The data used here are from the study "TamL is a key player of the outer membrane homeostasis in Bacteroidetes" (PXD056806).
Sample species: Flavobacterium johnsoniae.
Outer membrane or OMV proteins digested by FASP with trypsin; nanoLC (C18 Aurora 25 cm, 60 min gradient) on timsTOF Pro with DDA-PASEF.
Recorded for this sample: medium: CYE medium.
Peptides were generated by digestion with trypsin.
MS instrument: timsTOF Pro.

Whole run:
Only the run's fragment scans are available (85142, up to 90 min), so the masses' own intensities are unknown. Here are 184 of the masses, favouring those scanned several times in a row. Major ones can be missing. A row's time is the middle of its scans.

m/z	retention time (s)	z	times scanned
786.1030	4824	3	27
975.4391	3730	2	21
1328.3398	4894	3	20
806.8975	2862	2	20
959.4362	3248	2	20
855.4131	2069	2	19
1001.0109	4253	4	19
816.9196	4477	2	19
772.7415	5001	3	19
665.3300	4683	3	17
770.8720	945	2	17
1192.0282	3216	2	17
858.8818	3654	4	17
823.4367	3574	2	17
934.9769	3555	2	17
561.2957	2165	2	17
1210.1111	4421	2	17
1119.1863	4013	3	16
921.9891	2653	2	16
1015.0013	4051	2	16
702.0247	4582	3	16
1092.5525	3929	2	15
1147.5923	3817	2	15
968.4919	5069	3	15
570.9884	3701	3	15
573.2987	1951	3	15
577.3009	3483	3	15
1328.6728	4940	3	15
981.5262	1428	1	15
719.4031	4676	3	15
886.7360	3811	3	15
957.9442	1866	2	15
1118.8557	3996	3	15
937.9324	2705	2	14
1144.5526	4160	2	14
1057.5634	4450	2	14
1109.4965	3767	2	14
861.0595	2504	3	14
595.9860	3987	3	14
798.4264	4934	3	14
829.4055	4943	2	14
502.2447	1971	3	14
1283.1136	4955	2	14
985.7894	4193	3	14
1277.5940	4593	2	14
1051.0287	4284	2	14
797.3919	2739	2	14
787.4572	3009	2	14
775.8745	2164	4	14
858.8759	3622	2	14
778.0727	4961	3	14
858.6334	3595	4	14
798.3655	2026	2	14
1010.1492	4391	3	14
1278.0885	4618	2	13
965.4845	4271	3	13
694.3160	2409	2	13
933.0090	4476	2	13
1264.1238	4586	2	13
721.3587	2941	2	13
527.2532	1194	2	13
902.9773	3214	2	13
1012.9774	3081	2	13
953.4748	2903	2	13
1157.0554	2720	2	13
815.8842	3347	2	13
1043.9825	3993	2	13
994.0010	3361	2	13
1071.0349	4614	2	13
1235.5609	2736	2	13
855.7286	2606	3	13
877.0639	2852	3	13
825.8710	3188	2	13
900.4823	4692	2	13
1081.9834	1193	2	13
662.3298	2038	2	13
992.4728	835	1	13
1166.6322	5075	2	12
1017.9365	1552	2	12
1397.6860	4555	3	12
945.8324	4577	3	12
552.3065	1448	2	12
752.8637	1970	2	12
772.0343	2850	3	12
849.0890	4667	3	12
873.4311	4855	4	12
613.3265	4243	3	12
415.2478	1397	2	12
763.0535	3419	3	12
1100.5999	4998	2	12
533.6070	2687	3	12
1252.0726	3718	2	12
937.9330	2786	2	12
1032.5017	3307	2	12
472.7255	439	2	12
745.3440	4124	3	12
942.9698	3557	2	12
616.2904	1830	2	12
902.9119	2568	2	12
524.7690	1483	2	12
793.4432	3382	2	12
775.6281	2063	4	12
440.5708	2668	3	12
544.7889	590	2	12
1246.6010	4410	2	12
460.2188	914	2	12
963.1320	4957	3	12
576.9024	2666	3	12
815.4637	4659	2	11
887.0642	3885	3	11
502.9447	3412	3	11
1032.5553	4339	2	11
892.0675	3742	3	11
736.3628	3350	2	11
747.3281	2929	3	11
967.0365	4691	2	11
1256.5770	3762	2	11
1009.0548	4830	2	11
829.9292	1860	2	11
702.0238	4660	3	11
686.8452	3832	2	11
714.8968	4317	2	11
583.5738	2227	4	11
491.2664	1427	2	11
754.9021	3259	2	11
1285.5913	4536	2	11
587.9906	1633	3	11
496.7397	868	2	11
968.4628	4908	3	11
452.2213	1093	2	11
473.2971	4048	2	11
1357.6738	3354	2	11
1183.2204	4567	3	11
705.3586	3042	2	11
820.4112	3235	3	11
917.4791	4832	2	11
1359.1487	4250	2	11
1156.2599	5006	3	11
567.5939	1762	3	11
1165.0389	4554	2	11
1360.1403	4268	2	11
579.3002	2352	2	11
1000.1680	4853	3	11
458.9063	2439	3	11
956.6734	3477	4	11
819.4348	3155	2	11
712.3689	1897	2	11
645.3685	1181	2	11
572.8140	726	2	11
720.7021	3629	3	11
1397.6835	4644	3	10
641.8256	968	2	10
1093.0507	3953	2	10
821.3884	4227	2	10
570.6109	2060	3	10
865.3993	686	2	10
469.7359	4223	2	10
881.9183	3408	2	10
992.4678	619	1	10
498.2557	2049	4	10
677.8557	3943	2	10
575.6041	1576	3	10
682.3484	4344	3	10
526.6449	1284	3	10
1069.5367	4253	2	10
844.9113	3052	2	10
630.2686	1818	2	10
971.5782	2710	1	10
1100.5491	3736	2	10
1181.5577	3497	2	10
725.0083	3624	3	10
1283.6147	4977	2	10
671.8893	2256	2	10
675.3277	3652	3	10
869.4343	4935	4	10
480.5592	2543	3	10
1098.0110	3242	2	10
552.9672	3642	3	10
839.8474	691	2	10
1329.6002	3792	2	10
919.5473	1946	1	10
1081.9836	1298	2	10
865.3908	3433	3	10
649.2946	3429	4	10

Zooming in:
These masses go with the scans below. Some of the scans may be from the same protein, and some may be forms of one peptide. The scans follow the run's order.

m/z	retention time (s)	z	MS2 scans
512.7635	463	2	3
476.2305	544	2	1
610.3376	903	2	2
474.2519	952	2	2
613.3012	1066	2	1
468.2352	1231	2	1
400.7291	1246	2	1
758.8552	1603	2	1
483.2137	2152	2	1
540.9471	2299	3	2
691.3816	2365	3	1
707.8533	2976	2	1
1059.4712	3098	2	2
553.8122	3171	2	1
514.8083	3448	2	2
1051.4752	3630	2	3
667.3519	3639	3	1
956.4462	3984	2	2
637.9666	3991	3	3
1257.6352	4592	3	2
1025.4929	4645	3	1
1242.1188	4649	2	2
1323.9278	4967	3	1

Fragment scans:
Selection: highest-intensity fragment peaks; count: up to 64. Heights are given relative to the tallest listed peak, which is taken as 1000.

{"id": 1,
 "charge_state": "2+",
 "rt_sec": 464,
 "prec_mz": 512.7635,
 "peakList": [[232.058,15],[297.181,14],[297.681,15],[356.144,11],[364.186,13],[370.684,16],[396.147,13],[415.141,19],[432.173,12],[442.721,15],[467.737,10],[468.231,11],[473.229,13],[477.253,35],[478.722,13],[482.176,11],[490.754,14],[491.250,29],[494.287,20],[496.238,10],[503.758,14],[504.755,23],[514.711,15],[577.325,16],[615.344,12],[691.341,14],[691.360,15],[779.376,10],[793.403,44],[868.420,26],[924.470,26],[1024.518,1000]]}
Identified fragments: {"y3": 494.287, "y4^2": 297.181, "b4": 432.173, "y3-NH3": 477.253, "y5-NH3": 691.360, "b4-NH3": 415.141, "precursor-H2O^2": 503.758, "precursor": 1024.518}
Top hit: TNTDVYRR [probable, 90%]

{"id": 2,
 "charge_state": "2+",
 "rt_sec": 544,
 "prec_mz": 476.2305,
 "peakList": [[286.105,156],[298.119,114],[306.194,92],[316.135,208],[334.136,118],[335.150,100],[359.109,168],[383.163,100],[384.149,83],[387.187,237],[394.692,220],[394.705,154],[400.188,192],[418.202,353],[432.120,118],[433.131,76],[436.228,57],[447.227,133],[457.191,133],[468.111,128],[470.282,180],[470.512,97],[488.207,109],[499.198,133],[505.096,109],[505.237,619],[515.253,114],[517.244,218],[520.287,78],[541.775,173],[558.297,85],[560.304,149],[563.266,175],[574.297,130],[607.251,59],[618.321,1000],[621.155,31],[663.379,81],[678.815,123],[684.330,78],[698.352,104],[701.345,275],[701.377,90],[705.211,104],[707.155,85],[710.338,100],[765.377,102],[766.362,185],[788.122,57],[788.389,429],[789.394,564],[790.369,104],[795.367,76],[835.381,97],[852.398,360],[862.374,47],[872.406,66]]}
Identified fragments: {"y4": 418.202, "y5": 505.237, "y6": 618.321, "b4": 447.227, "y5-NH3": 488.207, "y8-CH4SO": 788.389, "b3-H2O": 316.135}
Top hit: VSM[Oxidation]LSGGER [confident, 99%]

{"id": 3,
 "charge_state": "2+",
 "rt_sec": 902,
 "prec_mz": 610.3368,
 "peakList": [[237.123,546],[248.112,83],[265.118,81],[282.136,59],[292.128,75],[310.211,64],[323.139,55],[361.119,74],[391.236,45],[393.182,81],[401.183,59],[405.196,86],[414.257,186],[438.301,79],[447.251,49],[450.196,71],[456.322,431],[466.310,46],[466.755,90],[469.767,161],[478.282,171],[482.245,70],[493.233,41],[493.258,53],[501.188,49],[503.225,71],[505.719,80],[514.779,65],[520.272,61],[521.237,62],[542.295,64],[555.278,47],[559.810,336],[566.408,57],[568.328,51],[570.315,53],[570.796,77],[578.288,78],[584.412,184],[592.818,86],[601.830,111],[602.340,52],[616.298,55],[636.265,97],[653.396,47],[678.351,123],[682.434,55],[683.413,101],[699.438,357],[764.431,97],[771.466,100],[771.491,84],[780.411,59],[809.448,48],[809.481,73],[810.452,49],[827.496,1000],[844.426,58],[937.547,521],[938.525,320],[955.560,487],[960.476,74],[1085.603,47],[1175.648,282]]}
Identified fragments: {"y4": 456.322, "y5": 584.412, "y6": 699.438, "y8": 827.496, "y8^2": 414.257, "y9": 955.560, "y9^2": 478.282, "y10^2": 559.810, "b2": 265.118, "b3": 393.182, "b4": 450.196, "b5": 521.237, "b6": 636.265, "b9": 960.476, "y8-H2O": 809.481, "y9-H2O": 937.547, "y9-NH3": 938.525, "y9-NH3^2": 469.767, "b5-H2O": 503.225, "a2": 237.123, "precursor-NH3^2": 601.830, "internal YQ": 292.128, "internal PVL": 310.211}
Top hit: TYQGADKPVLK [confident, 99%]

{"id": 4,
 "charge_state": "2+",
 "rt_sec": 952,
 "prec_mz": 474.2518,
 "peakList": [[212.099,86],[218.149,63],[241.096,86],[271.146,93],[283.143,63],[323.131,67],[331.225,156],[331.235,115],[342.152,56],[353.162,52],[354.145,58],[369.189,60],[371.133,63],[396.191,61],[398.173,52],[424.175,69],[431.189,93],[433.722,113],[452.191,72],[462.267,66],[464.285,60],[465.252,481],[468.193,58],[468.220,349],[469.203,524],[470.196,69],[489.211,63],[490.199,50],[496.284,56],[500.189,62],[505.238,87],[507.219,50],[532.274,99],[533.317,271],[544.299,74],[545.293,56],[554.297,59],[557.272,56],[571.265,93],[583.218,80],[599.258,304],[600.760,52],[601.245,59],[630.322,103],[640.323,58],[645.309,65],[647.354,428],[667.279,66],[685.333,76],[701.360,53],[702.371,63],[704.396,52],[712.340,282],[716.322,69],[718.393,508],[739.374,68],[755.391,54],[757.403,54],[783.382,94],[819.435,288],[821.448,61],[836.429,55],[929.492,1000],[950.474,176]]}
Identified fragments: {"y2": 218.149, "y3": 331.235, "y4": 462.267, "y5": 533.317, "y6": 647.354, "y7": 718.393, "y8": 819.435, "y6-NH3": 630.322, "y7-NH3": 701.360, "b2-H2O": 212.099, "b3-H2O": 283.143, "b4-NH3": 398.173, "b5-H2O": 468.220, "b5-NH3": 469.203, "b6-H2O": 599.258, "b7-H2O": 712.340, "b8-H2O": 783.382, "precursor-H2O^2": 465.252}
Top hit: QTANAMLAK [confident, 99%]

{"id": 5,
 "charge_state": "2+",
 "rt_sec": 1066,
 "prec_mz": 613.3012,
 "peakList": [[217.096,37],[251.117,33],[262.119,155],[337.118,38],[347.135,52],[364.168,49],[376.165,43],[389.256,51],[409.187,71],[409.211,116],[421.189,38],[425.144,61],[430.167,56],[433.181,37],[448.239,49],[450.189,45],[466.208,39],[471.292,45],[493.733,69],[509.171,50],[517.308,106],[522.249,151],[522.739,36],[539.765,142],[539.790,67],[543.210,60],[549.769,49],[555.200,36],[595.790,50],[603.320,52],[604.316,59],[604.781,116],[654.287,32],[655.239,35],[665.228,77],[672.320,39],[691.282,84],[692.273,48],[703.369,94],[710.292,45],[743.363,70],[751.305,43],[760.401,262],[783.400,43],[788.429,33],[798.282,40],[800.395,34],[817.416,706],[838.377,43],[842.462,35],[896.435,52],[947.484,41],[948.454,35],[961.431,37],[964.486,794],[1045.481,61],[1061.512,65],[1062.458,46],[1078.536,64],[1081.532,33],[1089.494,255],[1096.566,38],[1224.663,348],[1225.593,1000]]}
Identified fragments: {"y3": 389.256, "y4": 517.308, "y6": 703.369, "y7": 760.401, "y8": 817.416, "y8^2": 409.211, "y9": 964.486, "y10": 1078.536, "y10^2": 539.765, "b2": 262.119, "b3": 409.187, "b4": 466.208, "y7-NH3": 743.363, "y8-NH3": 800.395, "y10-NH3": 1061.512, "b7-H2O": 691.282, "b7-NH3": 692.273, "b10-NH3": 1062.458, "precursor-NH3^2": 604.781, "precursor": 1225.593}
Top hit: FNFGGGEQNKK [confident, 99%]

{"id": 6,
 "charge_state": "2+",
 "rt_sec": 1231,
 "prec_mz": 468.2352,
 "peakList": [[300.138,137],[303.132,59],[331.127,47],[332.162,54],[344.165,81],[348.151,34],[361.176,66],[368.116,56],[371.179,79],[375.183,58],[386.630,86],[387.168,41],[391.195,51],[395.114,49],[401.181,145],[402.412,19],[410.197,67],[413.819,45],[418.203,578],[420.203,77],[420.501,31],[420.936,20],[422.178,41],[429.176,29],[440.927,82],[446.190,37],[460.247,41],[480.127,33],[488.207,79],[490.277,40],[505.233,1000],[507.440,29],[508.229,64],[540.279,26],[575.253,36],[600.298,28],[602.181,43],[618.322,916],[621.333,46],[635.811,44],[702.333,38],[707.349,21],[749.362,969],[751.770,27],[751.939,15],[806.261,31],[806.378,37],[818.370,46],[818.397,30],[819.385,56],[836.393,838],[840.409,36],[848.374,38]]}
Compared with scan 2, the neutral mass is about 15.99 Da lighter. The peaks in common include that scan's y4, y5 and y6.
Identified fragments: {"y3": 361.176, "y4": 418.203, "y5": 505.233, "y6": 618.322, "y7": 749.362, "y7^2": 375.183, "y8": 836.393, "y4-NH3": 401.181, "y5-NH3": 488.207, "y8-H2O": 818.370, "b3-H2O": 300.138, "internal SGGE": 331.127, "internal SML": 332.162}
Top hit: VSMLSGGER [confident, 99%]

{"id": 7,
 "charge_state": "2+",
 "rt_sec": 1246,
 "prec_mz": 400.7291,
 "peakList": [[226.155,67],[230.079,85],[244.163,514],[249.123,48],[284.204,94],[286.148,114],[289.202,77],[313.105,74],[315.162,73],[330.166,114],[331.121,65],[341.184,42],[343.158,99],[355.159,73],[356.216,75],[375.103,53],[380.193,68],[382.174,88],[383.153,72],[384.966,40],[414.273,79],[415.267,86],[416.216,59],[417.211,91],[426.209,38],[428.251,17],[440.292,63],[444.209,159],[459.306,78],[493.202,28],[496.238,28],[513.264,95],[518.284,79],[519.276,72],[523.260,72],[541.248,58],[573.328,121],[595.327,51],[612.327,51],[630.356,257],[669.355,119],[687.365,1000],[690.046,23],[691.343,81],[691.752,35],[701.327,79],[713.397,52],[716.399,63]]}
Identified fragments: {"y2": 244.163, "y5": 573.328, "y6": 630.356, "y7": 687.365, "b4": 343.158, "y2-H2O": 226.155, "y4-H2O": 440.292, "y6-H2O": 612.327, "y7-H2O": 669.355, "internal DLT": 330.166}
Top hit: LGGDLTPK [probable, 85%]

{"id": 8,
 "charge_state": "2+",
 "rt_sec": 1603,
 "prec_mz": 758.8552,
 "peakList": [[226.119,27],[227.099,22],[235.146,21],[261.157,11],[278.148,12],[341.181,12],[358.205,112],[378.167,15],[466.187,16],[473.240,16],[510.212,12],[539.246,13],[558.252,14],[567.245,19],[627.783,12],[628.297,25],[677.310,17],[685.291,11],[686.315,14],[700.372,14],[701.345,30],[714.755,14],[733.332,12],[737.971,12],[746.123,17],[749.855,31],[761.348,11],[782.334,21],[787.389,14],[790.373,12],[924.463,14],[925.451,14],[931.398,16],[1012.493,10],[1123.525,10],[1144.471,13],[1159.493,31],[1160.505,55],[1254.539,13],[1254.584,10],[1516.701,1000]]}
Identified fragments: {"y2": 261.157, "y3": 358.205, "y4": 473.240, "y6": 700.372, "y7": 787.389, "y8": 924.463, "y11": 1254.584, "y11^2": 627.783, "y12^2": 677.310, "b3": 378.167, "b8": 931.398, "b10": 1159.493, "y3-NH3": 341.181, "a2": 235.146, "precursor-H2O^2": 749.855, "precursor": 1516.701}
Top hit: YVDQSHSNIDPNK [confident, 99%]

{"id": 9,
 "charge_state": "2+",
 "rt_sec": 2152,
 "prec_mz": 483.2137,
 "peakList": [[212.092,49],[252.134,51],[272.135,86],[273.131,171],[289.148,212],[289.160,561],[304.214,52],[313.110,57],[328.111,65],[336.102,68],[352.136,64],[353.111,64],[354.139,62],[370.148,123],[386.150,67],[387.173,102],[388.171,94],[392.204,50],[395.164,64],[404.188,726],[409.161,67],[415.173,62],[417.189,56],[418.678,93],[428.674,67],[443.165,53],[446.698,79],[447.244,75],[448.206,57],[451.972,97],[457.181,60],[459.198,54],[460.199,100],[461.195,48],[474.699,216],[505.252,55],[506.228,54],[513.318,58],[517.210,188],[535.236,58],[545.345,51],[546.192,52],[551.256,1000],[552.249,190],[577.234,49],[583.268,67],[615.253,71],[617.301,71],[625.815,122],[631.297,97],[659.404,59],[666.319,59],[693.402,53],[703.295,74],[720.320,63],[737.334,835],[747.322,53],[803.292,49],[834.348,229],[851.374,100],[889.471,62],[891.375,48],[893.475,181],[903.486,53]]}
Identified fragments: {"y2": 289.160, "y3": 404.188, "y4": 551.256, "y5": 737.334, "y6": 851.374, "b4": 415.173, "y2-NH3": 272.135, "y6-NH3": 834.348, "y6-H2O^2": 417.189, "y7-NH3": 891.375, "precursor-NH3^2": 474.699}
Top hit: GGNWFDNR [confident, 99%]

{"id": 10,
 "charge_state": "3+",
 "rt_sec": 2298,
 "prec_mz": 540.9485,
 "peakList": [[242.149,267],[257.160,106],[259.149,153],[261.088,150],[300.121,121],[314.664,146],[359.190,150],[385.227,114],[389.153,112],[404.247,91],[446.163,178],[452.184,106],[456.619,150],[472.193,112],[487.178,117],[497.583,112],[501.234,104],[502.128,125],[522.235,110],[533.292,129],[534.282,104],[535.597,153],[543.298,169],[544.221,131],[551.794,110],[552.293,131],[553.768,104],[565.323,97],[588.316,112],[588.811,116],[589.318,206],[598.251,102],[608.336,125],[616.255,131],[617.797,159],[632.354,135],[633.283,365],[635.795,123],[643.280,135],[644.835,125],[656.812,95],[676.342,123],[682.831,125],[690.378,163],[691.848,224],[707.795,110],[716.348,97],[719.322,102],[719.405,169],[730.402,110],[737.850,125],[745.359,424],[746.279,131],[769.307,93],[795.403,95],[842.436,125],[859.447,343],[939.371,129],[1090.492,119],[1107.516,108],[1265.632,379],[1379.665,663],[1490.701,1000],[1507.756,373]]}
Identified fragments: {"y5": 633.283, "y7": 859.447, "y10": 1265.632, "y11": 1379.665, "y12": 1507.756, "b2": 242.149, "b9^2": 551.794, "b12^2": 737.850, "y2-H2O": 257.160, "y4-H2O": 501.234, "y5-NH3": 616.255, "y7-NH3": 842.436, "y12-NH3": 1490.701, "b6-NH3": 745.359, "internal NEDQ": 487.178, "b9^2 13C": 552.293}
Top hit: LQNYDKLLNEDQK [confident, 99%]

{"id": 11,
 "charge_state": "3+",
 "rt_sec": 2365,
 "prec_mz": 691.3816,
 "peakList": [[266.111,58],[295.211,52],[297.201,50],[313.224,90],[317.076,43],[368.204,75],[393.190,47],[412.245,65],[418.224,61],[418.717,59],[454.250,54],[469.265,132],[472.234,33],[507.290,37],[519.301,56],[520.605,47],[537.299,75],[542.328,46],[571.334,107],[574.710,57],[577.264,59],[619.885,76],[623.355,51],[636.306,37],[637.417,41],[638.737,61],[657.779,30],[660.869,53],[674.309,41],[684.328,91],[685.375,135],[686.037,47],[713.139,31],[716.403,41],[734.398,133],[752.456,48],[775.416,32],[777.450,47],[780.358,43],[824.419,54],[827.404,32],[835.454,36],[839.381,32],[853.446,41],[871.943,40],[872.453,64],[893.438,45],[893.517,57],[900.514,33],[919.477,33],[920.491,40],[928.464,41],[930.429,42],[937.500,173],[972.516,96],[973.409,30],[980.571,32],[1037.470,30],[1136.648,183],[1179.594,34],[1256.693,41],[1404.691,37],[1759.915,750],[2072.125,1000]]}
Identified fragments: {"y5": 571.334, "y6": 734.398, "y7": 835.454, "y7^2": 418.224, "y11": 1179.594, "y17": 1759.915, "y19^2": 972.516, "b3": 313.224, "b9": 893.517, "b10": 980.571, "b12": 1136.648, "y8-NH3": 919.477, "y17-NH3^2": 871.943, "b3-H2O": 295.211, "b5-NH3": 507.290, "b14-H2O^2": 660.869, "precursor-H2O^3": 685.375, "precursor": 2072.125, "internal RPN": 368.204}
Top hit: KAIPNLNAASGVTTYGRPNK [probable, 90%]

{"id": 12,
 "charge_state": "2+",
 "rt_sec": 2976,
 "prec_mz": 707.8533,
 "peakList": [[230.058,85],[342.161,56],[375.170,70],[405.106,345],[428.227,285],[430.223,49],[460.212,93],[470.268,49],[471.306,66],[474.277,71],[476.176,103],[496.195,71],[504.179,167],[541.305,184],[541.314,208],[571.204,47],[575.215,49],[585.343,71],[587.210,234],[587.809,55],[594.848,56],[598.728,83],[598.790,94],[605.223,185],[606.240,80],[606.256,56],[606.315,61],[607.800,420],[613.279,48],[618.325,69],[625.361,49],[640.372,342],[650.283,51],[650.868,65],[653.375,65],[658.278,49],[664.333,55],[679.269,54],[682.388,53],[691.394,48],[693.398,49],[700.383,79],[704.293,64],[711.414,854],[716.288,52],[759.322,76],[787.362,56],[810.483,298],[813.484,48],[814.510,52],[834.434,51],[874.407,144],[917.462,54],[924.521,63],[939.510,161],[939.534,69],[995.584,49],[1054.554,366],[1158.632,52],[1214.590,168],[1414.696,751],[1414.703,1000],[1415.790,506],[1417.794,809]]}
Identified fragments: {"y4": 428.227, "y5": 541.305, "y6": 640.372, "y7": 711.414, "y8": 810.483, "y9": 939.534, "y9^2": 470.268, "y10": 1054.554, "y11": 1214.590, "y11^2": 607.800, "y12^2": 664.333, "b4": 476.176, "b5": 605.223, "b6": 704.293, "b8": 874.407, "y7-H2O": 693.398, "y11-H2O^2": 598.790, "b5-H2O": 587.210, "precursor": 1414.703, "internal C[Carbamidomethyl]DE": 405.106, "internal C[Carbamidomethyl]DEV": 504.179}
Top hit: SIC[Carbamidomethyl]DEVAVISHGK [confident, 99%]

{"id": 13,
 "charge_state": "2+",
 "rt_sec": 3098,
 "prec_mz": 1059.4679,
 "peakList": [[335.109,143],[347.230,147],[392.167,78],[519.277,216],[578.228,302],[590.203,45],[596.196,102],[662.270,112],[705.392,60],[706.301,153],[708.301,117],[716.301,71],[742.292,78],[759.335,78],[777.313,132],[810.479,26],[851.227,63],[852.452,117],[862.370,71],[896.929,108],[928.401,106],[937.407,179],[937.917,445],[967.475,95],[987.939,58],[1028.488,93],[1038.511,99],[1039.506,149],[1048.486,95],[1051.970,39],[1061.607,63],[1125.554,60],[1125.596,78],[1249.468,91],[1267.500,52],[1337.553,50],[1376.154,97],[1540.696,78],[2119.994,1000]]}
Identified fragments: {"y3": 347.230, "y5": 519.277, "y7": 705.392, "y8": 852.452, "y10": 1038.511, "y11": 1125.554, "y15": 1540.696, "y18^2": 937.407, "b3": 392.167, "b5": 578.228, "b6": 706.301, "b7": 777.313, "y18-H2O^2": 928.401, "b12-NH3": 1249.468}
Top hit: MIM[Oxidation]GEQATDSGEFSVGDTVK [probable, 90%]; alternatively M[Oxidation]IMGEQATDSGEFSVGDTVK [unlikely, 10%]

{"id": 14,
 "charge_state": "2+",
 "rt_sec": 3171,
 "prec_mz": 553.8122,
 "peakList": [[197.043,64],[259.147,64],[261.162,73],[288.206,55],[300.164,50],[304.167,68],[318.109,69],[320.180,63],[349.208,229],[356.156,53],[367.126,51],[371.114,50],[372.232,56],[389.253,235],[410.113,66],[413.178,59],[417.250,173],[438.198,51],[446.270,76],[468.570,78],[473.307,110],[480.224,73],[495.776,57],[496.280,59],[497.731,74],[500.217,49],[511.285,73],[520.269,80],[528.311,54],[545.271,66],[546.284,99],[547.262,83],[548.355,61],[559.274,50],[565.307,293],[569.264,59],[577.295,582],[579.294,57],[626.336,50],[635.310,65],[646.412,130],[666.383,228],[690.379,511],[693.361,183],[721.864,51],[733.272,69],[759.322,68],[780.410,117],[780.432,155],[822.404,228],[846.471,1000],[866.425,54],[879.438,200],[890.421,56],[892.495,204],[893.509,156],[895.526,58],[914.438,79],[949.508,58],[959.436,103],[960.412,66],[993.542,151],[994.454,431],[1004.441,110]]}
Identified fragments: {"y6": 520.269, "y7": 577.295, "y8": 690.379, "y10": 846.471, "y11": 993.542, "b2": 261.162, "b4": 417.250, "a4": 389.253, "internal FGV": 304.167}
Top hit: IFGVIGTSGAGK [probable, 90%]
Likely interfering peptide: TNINLGFTTK, 2+, precursor 554.80. Ions: y3 349.208, y4 496.280, y6 666.383, y7 780.432, y8 893.509

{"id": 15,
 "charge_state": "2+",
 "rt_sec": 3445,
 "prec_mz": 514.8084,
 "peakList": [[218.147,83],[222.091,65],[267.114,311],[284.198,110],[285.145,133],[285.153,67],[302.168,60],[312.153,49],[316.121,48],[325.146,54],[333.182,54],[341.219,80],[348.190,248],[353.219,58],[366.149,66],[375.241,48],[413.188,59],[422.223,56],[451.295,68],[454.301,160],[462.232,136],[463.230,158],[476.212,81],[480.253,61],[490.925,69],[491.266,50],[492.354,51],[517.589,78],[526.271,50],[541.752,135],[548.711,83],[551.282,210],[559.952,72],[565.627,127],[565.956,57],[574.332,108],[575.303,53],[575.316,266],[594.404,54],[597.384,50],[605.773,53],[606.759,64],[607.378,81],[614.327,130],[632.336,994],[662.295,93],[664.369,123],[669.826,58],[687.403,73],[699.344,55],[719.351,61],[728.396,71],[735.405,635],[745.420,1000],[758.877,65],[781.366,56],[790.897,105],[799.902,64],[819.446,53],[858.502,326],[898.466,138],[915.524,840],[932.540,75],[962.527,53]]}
Identified fragments: {"y4": 348.190, "y5": 462.232, "y6": 575.316, "y7": 632.336, "y8": 745.420, "y9": 858.502, "y10": 915.524, "b3": 284.198, "b5": 454.301, "y7-H2O": 614.327, "y8-NH3": 728.396, "internal GILG": 341.219}
Top hit: IGILGLNGSGK [confident, 99%]
Likely interfering peptide: MYALAFDAK, 2+, precursor 515.26. Ions: b3 366.149, y5 551.282, y6 664.369, y7 735.405, y8 898.466

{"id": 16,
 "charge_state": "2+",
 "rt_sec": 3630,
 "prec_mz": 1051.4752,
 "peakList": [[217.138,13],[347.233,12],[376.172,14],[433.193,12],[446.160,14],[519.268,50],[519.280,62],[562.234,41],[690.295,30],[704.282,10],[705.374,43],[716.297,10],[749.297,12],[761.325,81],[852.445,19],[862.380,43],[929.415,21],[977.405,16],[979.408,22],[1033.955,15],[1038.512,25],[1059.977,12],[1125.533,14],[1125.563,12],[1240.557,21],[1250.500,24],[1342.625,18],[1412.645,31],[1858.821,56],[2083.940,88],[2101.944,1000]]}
Relative to scan 13, the neutral mass is about 15.99 Da lighter. Shared peaks include scan 13's y3, y5, y8, y10 and y11. Shifted by that mass, divided by the ion's charge: that scan's b3 to 376.172, b5 to 562.234, b7 to 761.325, y18^2 to 929.415.
Identified fragments: {"y3": 347.233, "y5": 519.280, "y7": 705.374, "y8": 852.445, "y10": 1038.512, "y11": 1125.533, "y12": 1240.557, "y14": 1412.645, "y18^2": 929.415, "b3": 376.172, "b4": 433.193, "b5": 562.234, "b6": 690.295, "b7": 761.325, "b8": 862.380, "b9": 977.405, "b12": 1250.500, "a2": 217.138, "precursor": 2101.944}
Top hit: MIMGEQATDSGEFSVGDTVK [confident, 99%]

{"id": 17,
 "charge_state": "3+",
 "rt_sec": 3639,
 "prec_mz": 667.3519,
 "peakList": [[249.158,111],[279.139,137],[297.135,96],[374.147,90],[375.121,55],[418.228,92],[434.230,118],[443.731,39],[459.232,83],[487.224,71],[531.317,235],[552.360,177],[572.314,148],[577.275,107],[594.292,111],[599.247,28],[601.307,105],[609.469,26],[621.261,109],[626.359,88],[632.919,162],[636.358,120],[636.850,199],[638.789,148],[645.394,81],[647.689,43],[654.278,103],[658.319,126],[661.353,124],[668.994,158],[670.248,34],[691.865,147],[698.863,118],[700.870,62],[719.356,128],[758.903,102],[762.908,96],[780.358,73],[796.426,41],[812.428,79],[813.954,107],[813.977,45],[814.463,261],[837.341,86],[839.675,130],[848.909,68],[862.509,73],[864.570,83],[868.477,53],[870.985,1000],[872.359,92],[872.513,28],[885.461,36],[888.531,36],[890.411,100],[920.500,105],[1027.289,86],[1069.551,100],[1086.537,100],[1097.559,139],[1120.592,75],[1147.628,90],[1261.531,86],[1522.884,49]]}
Identified fragments: {"y4": 418.228, "y5": 531.317, "y12^2": 636.358, "y13^2": 700.870, "y15^2": 813.954, "y16^2": 870.985, "y17^2": 920.500, "b3": 374.147, "b4": 487.224, "b7": 885.461, "y13-H2O^2": 691.865, "b7-H2O^2": 434.230, "precursor-H2O^3": 661.353}
Top hit: C[Carbamidomethyl]VNLLERPTSGEIIVDGK [confident, 99%]

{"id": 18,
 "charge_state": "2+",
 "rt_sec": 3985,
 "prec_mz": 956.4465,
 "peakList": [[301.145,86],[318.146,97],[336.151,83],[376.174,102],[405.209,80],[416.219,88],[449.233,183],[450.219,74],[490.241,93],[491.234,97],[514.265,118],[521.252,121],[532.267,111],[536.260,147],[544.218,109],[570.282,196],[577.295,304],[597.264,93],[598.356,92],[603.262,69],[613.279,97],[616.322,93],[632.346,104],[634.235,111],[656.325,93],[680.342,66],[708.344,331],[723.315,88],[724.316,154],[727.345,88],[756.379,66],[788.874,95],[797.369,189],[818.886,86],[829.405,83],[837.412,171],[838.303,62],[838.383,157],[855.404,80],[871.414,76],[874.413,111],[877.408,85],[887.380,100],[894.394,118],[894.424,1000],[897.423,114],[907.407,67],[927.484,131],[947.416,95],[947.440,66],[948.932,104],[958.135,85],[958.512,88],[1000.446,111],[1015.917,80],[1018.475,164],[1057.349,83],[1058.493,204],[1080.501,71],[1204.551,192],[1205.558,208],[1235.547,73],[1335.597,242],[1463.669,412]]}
Identified fragments: {"y7": 797.369, "y8": 894.424, "y10": 1204.551, "y11": 1335.597, "y12": 1463.669, "y13^2": 788.874, "b3": 336.151, "b4": 449.233, "b5": 577.295, "b6": 708.344, "b7": 855.404, "b8": 1018.475, "y8-NH3": 877.408, "b3-H2O": 318.146, "b7-NH3": 838.383, "b8-H2O": 1000.446, "a6": 680.342, "precursor-H2O^2": 947.440, "y10 13C": 1205.558}
Top hit: ATYLQMFYPNNGPHMK [probable, 90%]

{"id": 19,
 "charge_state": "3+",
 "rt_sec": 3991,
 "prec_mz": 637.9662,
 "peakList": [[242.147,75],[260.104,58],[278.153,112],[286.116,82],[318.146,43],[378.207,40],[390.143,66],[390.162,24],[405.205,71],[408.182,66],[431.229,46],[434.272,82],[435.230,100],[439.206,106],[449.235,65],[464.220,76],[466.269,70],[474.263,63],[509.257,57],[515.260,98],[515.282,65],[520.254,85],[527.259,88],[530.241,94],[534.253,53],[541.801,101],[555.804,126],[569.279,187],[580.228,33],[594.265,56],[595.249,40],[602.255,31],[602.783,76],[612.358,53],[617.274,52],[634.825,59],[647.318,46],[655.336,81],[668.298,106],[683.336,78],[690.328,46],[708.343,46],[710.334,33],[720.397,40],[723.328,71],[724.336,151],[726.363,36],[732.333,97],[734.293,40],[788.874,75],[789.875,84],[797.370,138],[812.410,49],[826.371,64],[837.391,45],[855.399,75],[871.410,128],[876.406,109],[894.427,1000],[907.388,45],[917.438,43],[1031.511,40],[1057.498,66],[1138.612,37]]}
The same neutral mass as scan 18, in a different charge state and at about the same time. Shared peaks include that scan's b4, b6, b7, y7, y8 and y13^2.
Identified fragments: {"y2": 278.153, "y5": 569.279, "y6": 683.336, "y7": 797.370, "y8": 894.427, "y9": 1057.498, "y10^2": 602.783, "y11^2": 668.298, "y12^2": 732.333, "y13^2": 788.874, "b4": 449.235, "b6": 708.343, "b7": 855.399, "y8-NH3^2": 439.206, "y10-NH3^2": 594.265, "b3-H2O": 318.146, "b4-H2O": 431.229, "b6-H2O": 690.328, "b7-H2O": 837.391, "internal NNG": 286.116}
Top hit: ATYLQMFYPNNGPHMK [confident, 99%]

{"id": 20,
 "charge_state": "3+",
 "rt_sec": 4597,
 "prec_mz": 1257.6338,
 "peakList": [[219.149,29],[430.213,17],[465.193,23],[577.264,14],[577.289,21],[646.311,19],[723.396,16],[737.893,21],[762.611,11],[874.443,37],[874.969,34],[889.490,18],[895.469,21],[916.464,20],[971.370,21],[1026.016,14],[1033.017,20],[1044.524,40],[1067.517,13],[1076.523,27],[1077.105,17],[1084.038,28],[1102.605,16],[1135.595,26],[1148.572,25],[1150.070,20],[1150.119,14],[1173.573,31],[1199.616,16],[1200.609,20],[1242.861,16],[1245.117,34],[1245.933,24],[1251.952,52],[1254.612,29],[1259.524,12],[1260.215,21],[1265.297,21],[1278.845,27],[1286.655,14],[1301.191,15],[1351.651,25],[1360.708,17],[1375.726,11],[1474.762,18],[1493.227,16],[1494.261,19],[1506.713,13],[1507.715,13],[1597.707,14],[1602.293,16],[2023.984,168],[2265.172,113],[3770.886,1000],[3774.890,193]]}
Identified fragments: {"y5": 577.289, "y8": 916.464, "y9": 1044.524, "y10": 1173.573, "y11": 1286.655, "y13": 1506.713, "y18": 2023.984, "y19^2": 1076.523, "y20^2": 1150.070, "y21^2": 1199.616, "b10": 1102.605, "b16^2": 874.443, "b19^2": 1033.017, "b21": 2265.172, "y19-H2O^2": 1067.517, "precursor-NH3^3": 1251.952, "precursor": 3770.886, "internal FQPG": 430.213, "y13 13C": 1507.715}
Top hit: IIAGVDKNYQGDVVFQPGYTVGYLEQEPILDDSK [probable, 90%]

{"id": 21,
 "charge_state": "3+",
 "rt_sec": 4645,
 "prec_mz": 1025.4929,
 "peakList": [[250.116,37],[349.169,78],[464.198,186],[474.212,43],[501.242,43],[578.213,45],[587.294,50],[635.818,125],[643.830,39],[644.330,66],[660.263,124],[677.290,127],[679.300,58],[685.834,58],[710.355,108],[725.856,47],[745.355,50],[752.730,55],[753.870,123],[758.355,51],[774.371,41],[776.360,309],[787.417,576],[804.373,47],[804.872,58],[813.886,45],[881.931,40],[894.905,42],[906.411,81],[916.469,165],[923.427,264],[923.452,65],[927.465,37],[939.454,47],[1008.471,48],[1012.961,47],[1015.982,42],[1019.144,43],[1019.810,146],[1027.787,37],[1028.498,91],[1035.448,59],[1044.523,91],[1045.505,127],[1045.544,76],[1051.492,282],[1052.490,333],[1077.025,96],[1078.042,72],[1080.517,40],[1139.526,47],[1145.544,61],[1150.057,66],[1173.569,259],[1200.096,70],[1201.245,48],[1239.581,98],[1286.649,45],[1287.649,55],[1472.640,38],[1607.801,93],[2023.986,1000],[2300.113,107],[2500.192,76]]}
Relative to scan 20, the neutral mass is about 696.42 Da lighter. Shared peaks include that scan's y8, y9, y10, y11, y18 and y20^2.
Identified fragments: {"y3": 349.169, "y4": 464.198, "y7": 787.417, "y8": 916.469, "y9": 1044.523, "y10": 1173.569, "y10^2": 587.294, "y11": 1286.649, "y11^2": 643.830, "y13^2": 753.870, "y18": 2023.986, "y20^2": 1150.057, "b5": 578.213, "b6": 677.290, "b7": 776.360, "b8": 923.427, "b9": 1051.492, "y13-NH3^2": 745.355, "b6-NH3": 660.263, "b7-H2O": 758.355, "b8-NH3": 906.411, "a2": 250.116, "precursor-NH3^3": 1019.810, "b9 13C": 1052.490, "y11 13C": 1287.649}
Top hit: NYQGDVVFQPGYTVGYLEQEPILDDSK [confident, 99%]

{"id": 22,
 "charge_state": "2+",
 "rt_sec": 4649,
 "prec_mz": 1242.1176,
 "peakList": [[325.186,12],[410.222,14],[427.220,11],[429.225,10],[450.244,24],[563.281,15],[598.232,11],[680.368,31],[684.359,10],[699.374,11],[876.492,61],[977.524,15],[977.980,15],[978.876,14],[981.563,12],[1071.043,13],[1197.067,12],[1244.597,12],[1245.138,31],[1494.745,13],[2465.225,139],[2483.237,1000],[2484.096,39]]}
Identified fragments: {"y6": 680.368, "y8": 876.492, "y9": 977.524, "y18^2": 977.980, "b6": 699.374, "b3-H2O": 410.222}
Top hit: QWLTGLQYMNDGVTPVMVTTTK [possible, 60%]

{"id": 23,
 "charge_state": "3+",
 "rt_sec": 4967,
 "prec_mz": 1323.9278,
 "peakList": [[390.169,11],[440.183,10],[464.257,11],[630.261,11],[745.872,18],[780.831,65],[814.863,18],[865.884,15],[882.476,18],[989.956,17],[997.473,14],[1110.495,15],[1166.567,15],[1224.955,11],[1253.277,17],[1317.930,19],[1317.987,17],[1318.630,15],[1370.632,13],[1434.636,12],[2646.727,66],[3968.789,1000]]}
Identified fragments: {"y12^2": 780.831, "y14^2": 865.884, "y18^2": 1110.495, "y23^2": 1434.636, "b5-H2O": 440.183, "precursor-H2O^3": 1317.930}
Top hit: EGAAETMAVLEEYN[Deamidated]QINDLFGLPEYYEDQDKMDK [unlikely, 35%]; alternatively EGAAETMAVLEEYNQINDLFGLPEYYEDQDKMDK isolated at M+1 [unlikely, 10%]; alternatively EGAAETMAVLEEYNQ[Deamidated]INDLFGLPEYYEDQDKMDK [unlikely, 10%]

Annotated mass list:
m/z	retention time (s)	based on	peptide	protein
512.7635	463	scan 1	TNTDVYRR	RagB/SusD domain protein (A5FF76)
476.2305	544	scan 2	VSM[Oxidation]LSGGER	ettA
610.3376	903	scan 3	TYQGADKPVLK	ettA
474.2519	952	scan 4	QTANAMLAK	RagB/SusD domain protein (A5FF76)
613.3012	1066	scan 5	FNFGGGEQNKK	ettA
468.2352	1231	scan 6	VSMLSGGER	ettA
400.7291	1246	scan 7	LGGDLTPK	ettA
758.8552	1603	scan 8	YVDQSHSNIDPNK	ettA
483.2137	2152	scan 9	GGNWFDNR	RagB/SusD domain protein (A5FF76)
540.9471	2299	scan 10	LQNYDKLLNEDQK	ettA
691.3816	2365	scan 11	KAIPNLNAASGVTTYGRPNK	RagB/SusD domain protein (A5FF76)
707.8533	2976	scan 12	SIC[Carbamidomethyl]DEVAVISHGK	ABC transporter, ATPase subunit (A5FCR6)
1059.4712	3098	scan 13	MIM[Oxidation]GEQATDSGEFSVGDTVK (site uncertain)	ettA
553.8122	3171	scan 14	IFGVIGTSGAGK	ABC transporter, ATPase subunit (A5FCR6)
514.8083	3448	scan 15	IGILGLNGSGK	ettA
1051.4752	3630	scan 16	MIMGEQATDSGEFSVGDTVK	ettA
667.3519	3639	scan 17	C[Carbamidomethyl]VNLLERPTSGEIIVDGK	ABC transporter, ATPase subunit (A5FCR6)
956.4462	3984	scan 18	ATYLQMFYPNNGPHMK	RagB/SusD domain protein (A5FF76)
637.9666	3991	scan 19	ATYLQMFYPNNGPHMK	RagB/SusD domain protein (A5FF76)
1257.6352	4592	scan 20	IIAGVDKNYQGDVVFQPGYTVGYLEQEPILDDSK	ettA
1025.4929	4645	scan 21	NYQGDVVFQPGYTVGYLEQEPILDDSK	ettA
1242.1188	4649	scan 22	QWLTGLQYMNDGVTPVMVTTTK (uncertain)	RagB/SusD domain protein (A5FF76), if the peptide is right
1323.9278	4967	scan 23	EGAAETMAVLEEYN[Deamidated]QINDLFGLPEYYEDQDKMDK (only a guess)	ettA, if the peptide is right

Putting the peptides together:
- Scans 1, 4, 9, 11, 18 and 19: 5 peptides of RagB/SusD domain protein (Fjoh_3126, A5FF76). These scans cover residues 80-87, 190-218, 254-269 and 509-516 of its 537 residues. Scan 22 may belong here too.
- Scans 2, 3, 5, 6, 7, 8, 10, 13, 15, 16, 20 and 21: 10 peptides of Energy-dependent translational throttle protein EttA (ettA, A0A1M5SNN9). These scans cover residues 17-27, 39-49, 55-88, 300-312, 377-396, 399-411, 440-459 and 547-554 of its 563 residues. Scan 23 may belong here too.
- Scans 12, 14 and 17: 3 peptides of ABC transporter, ATPase subunit (Fjoh_3986, A5FCR6). These scans cover residues 33-44, 50-67 and 206-218 of its 343 residues.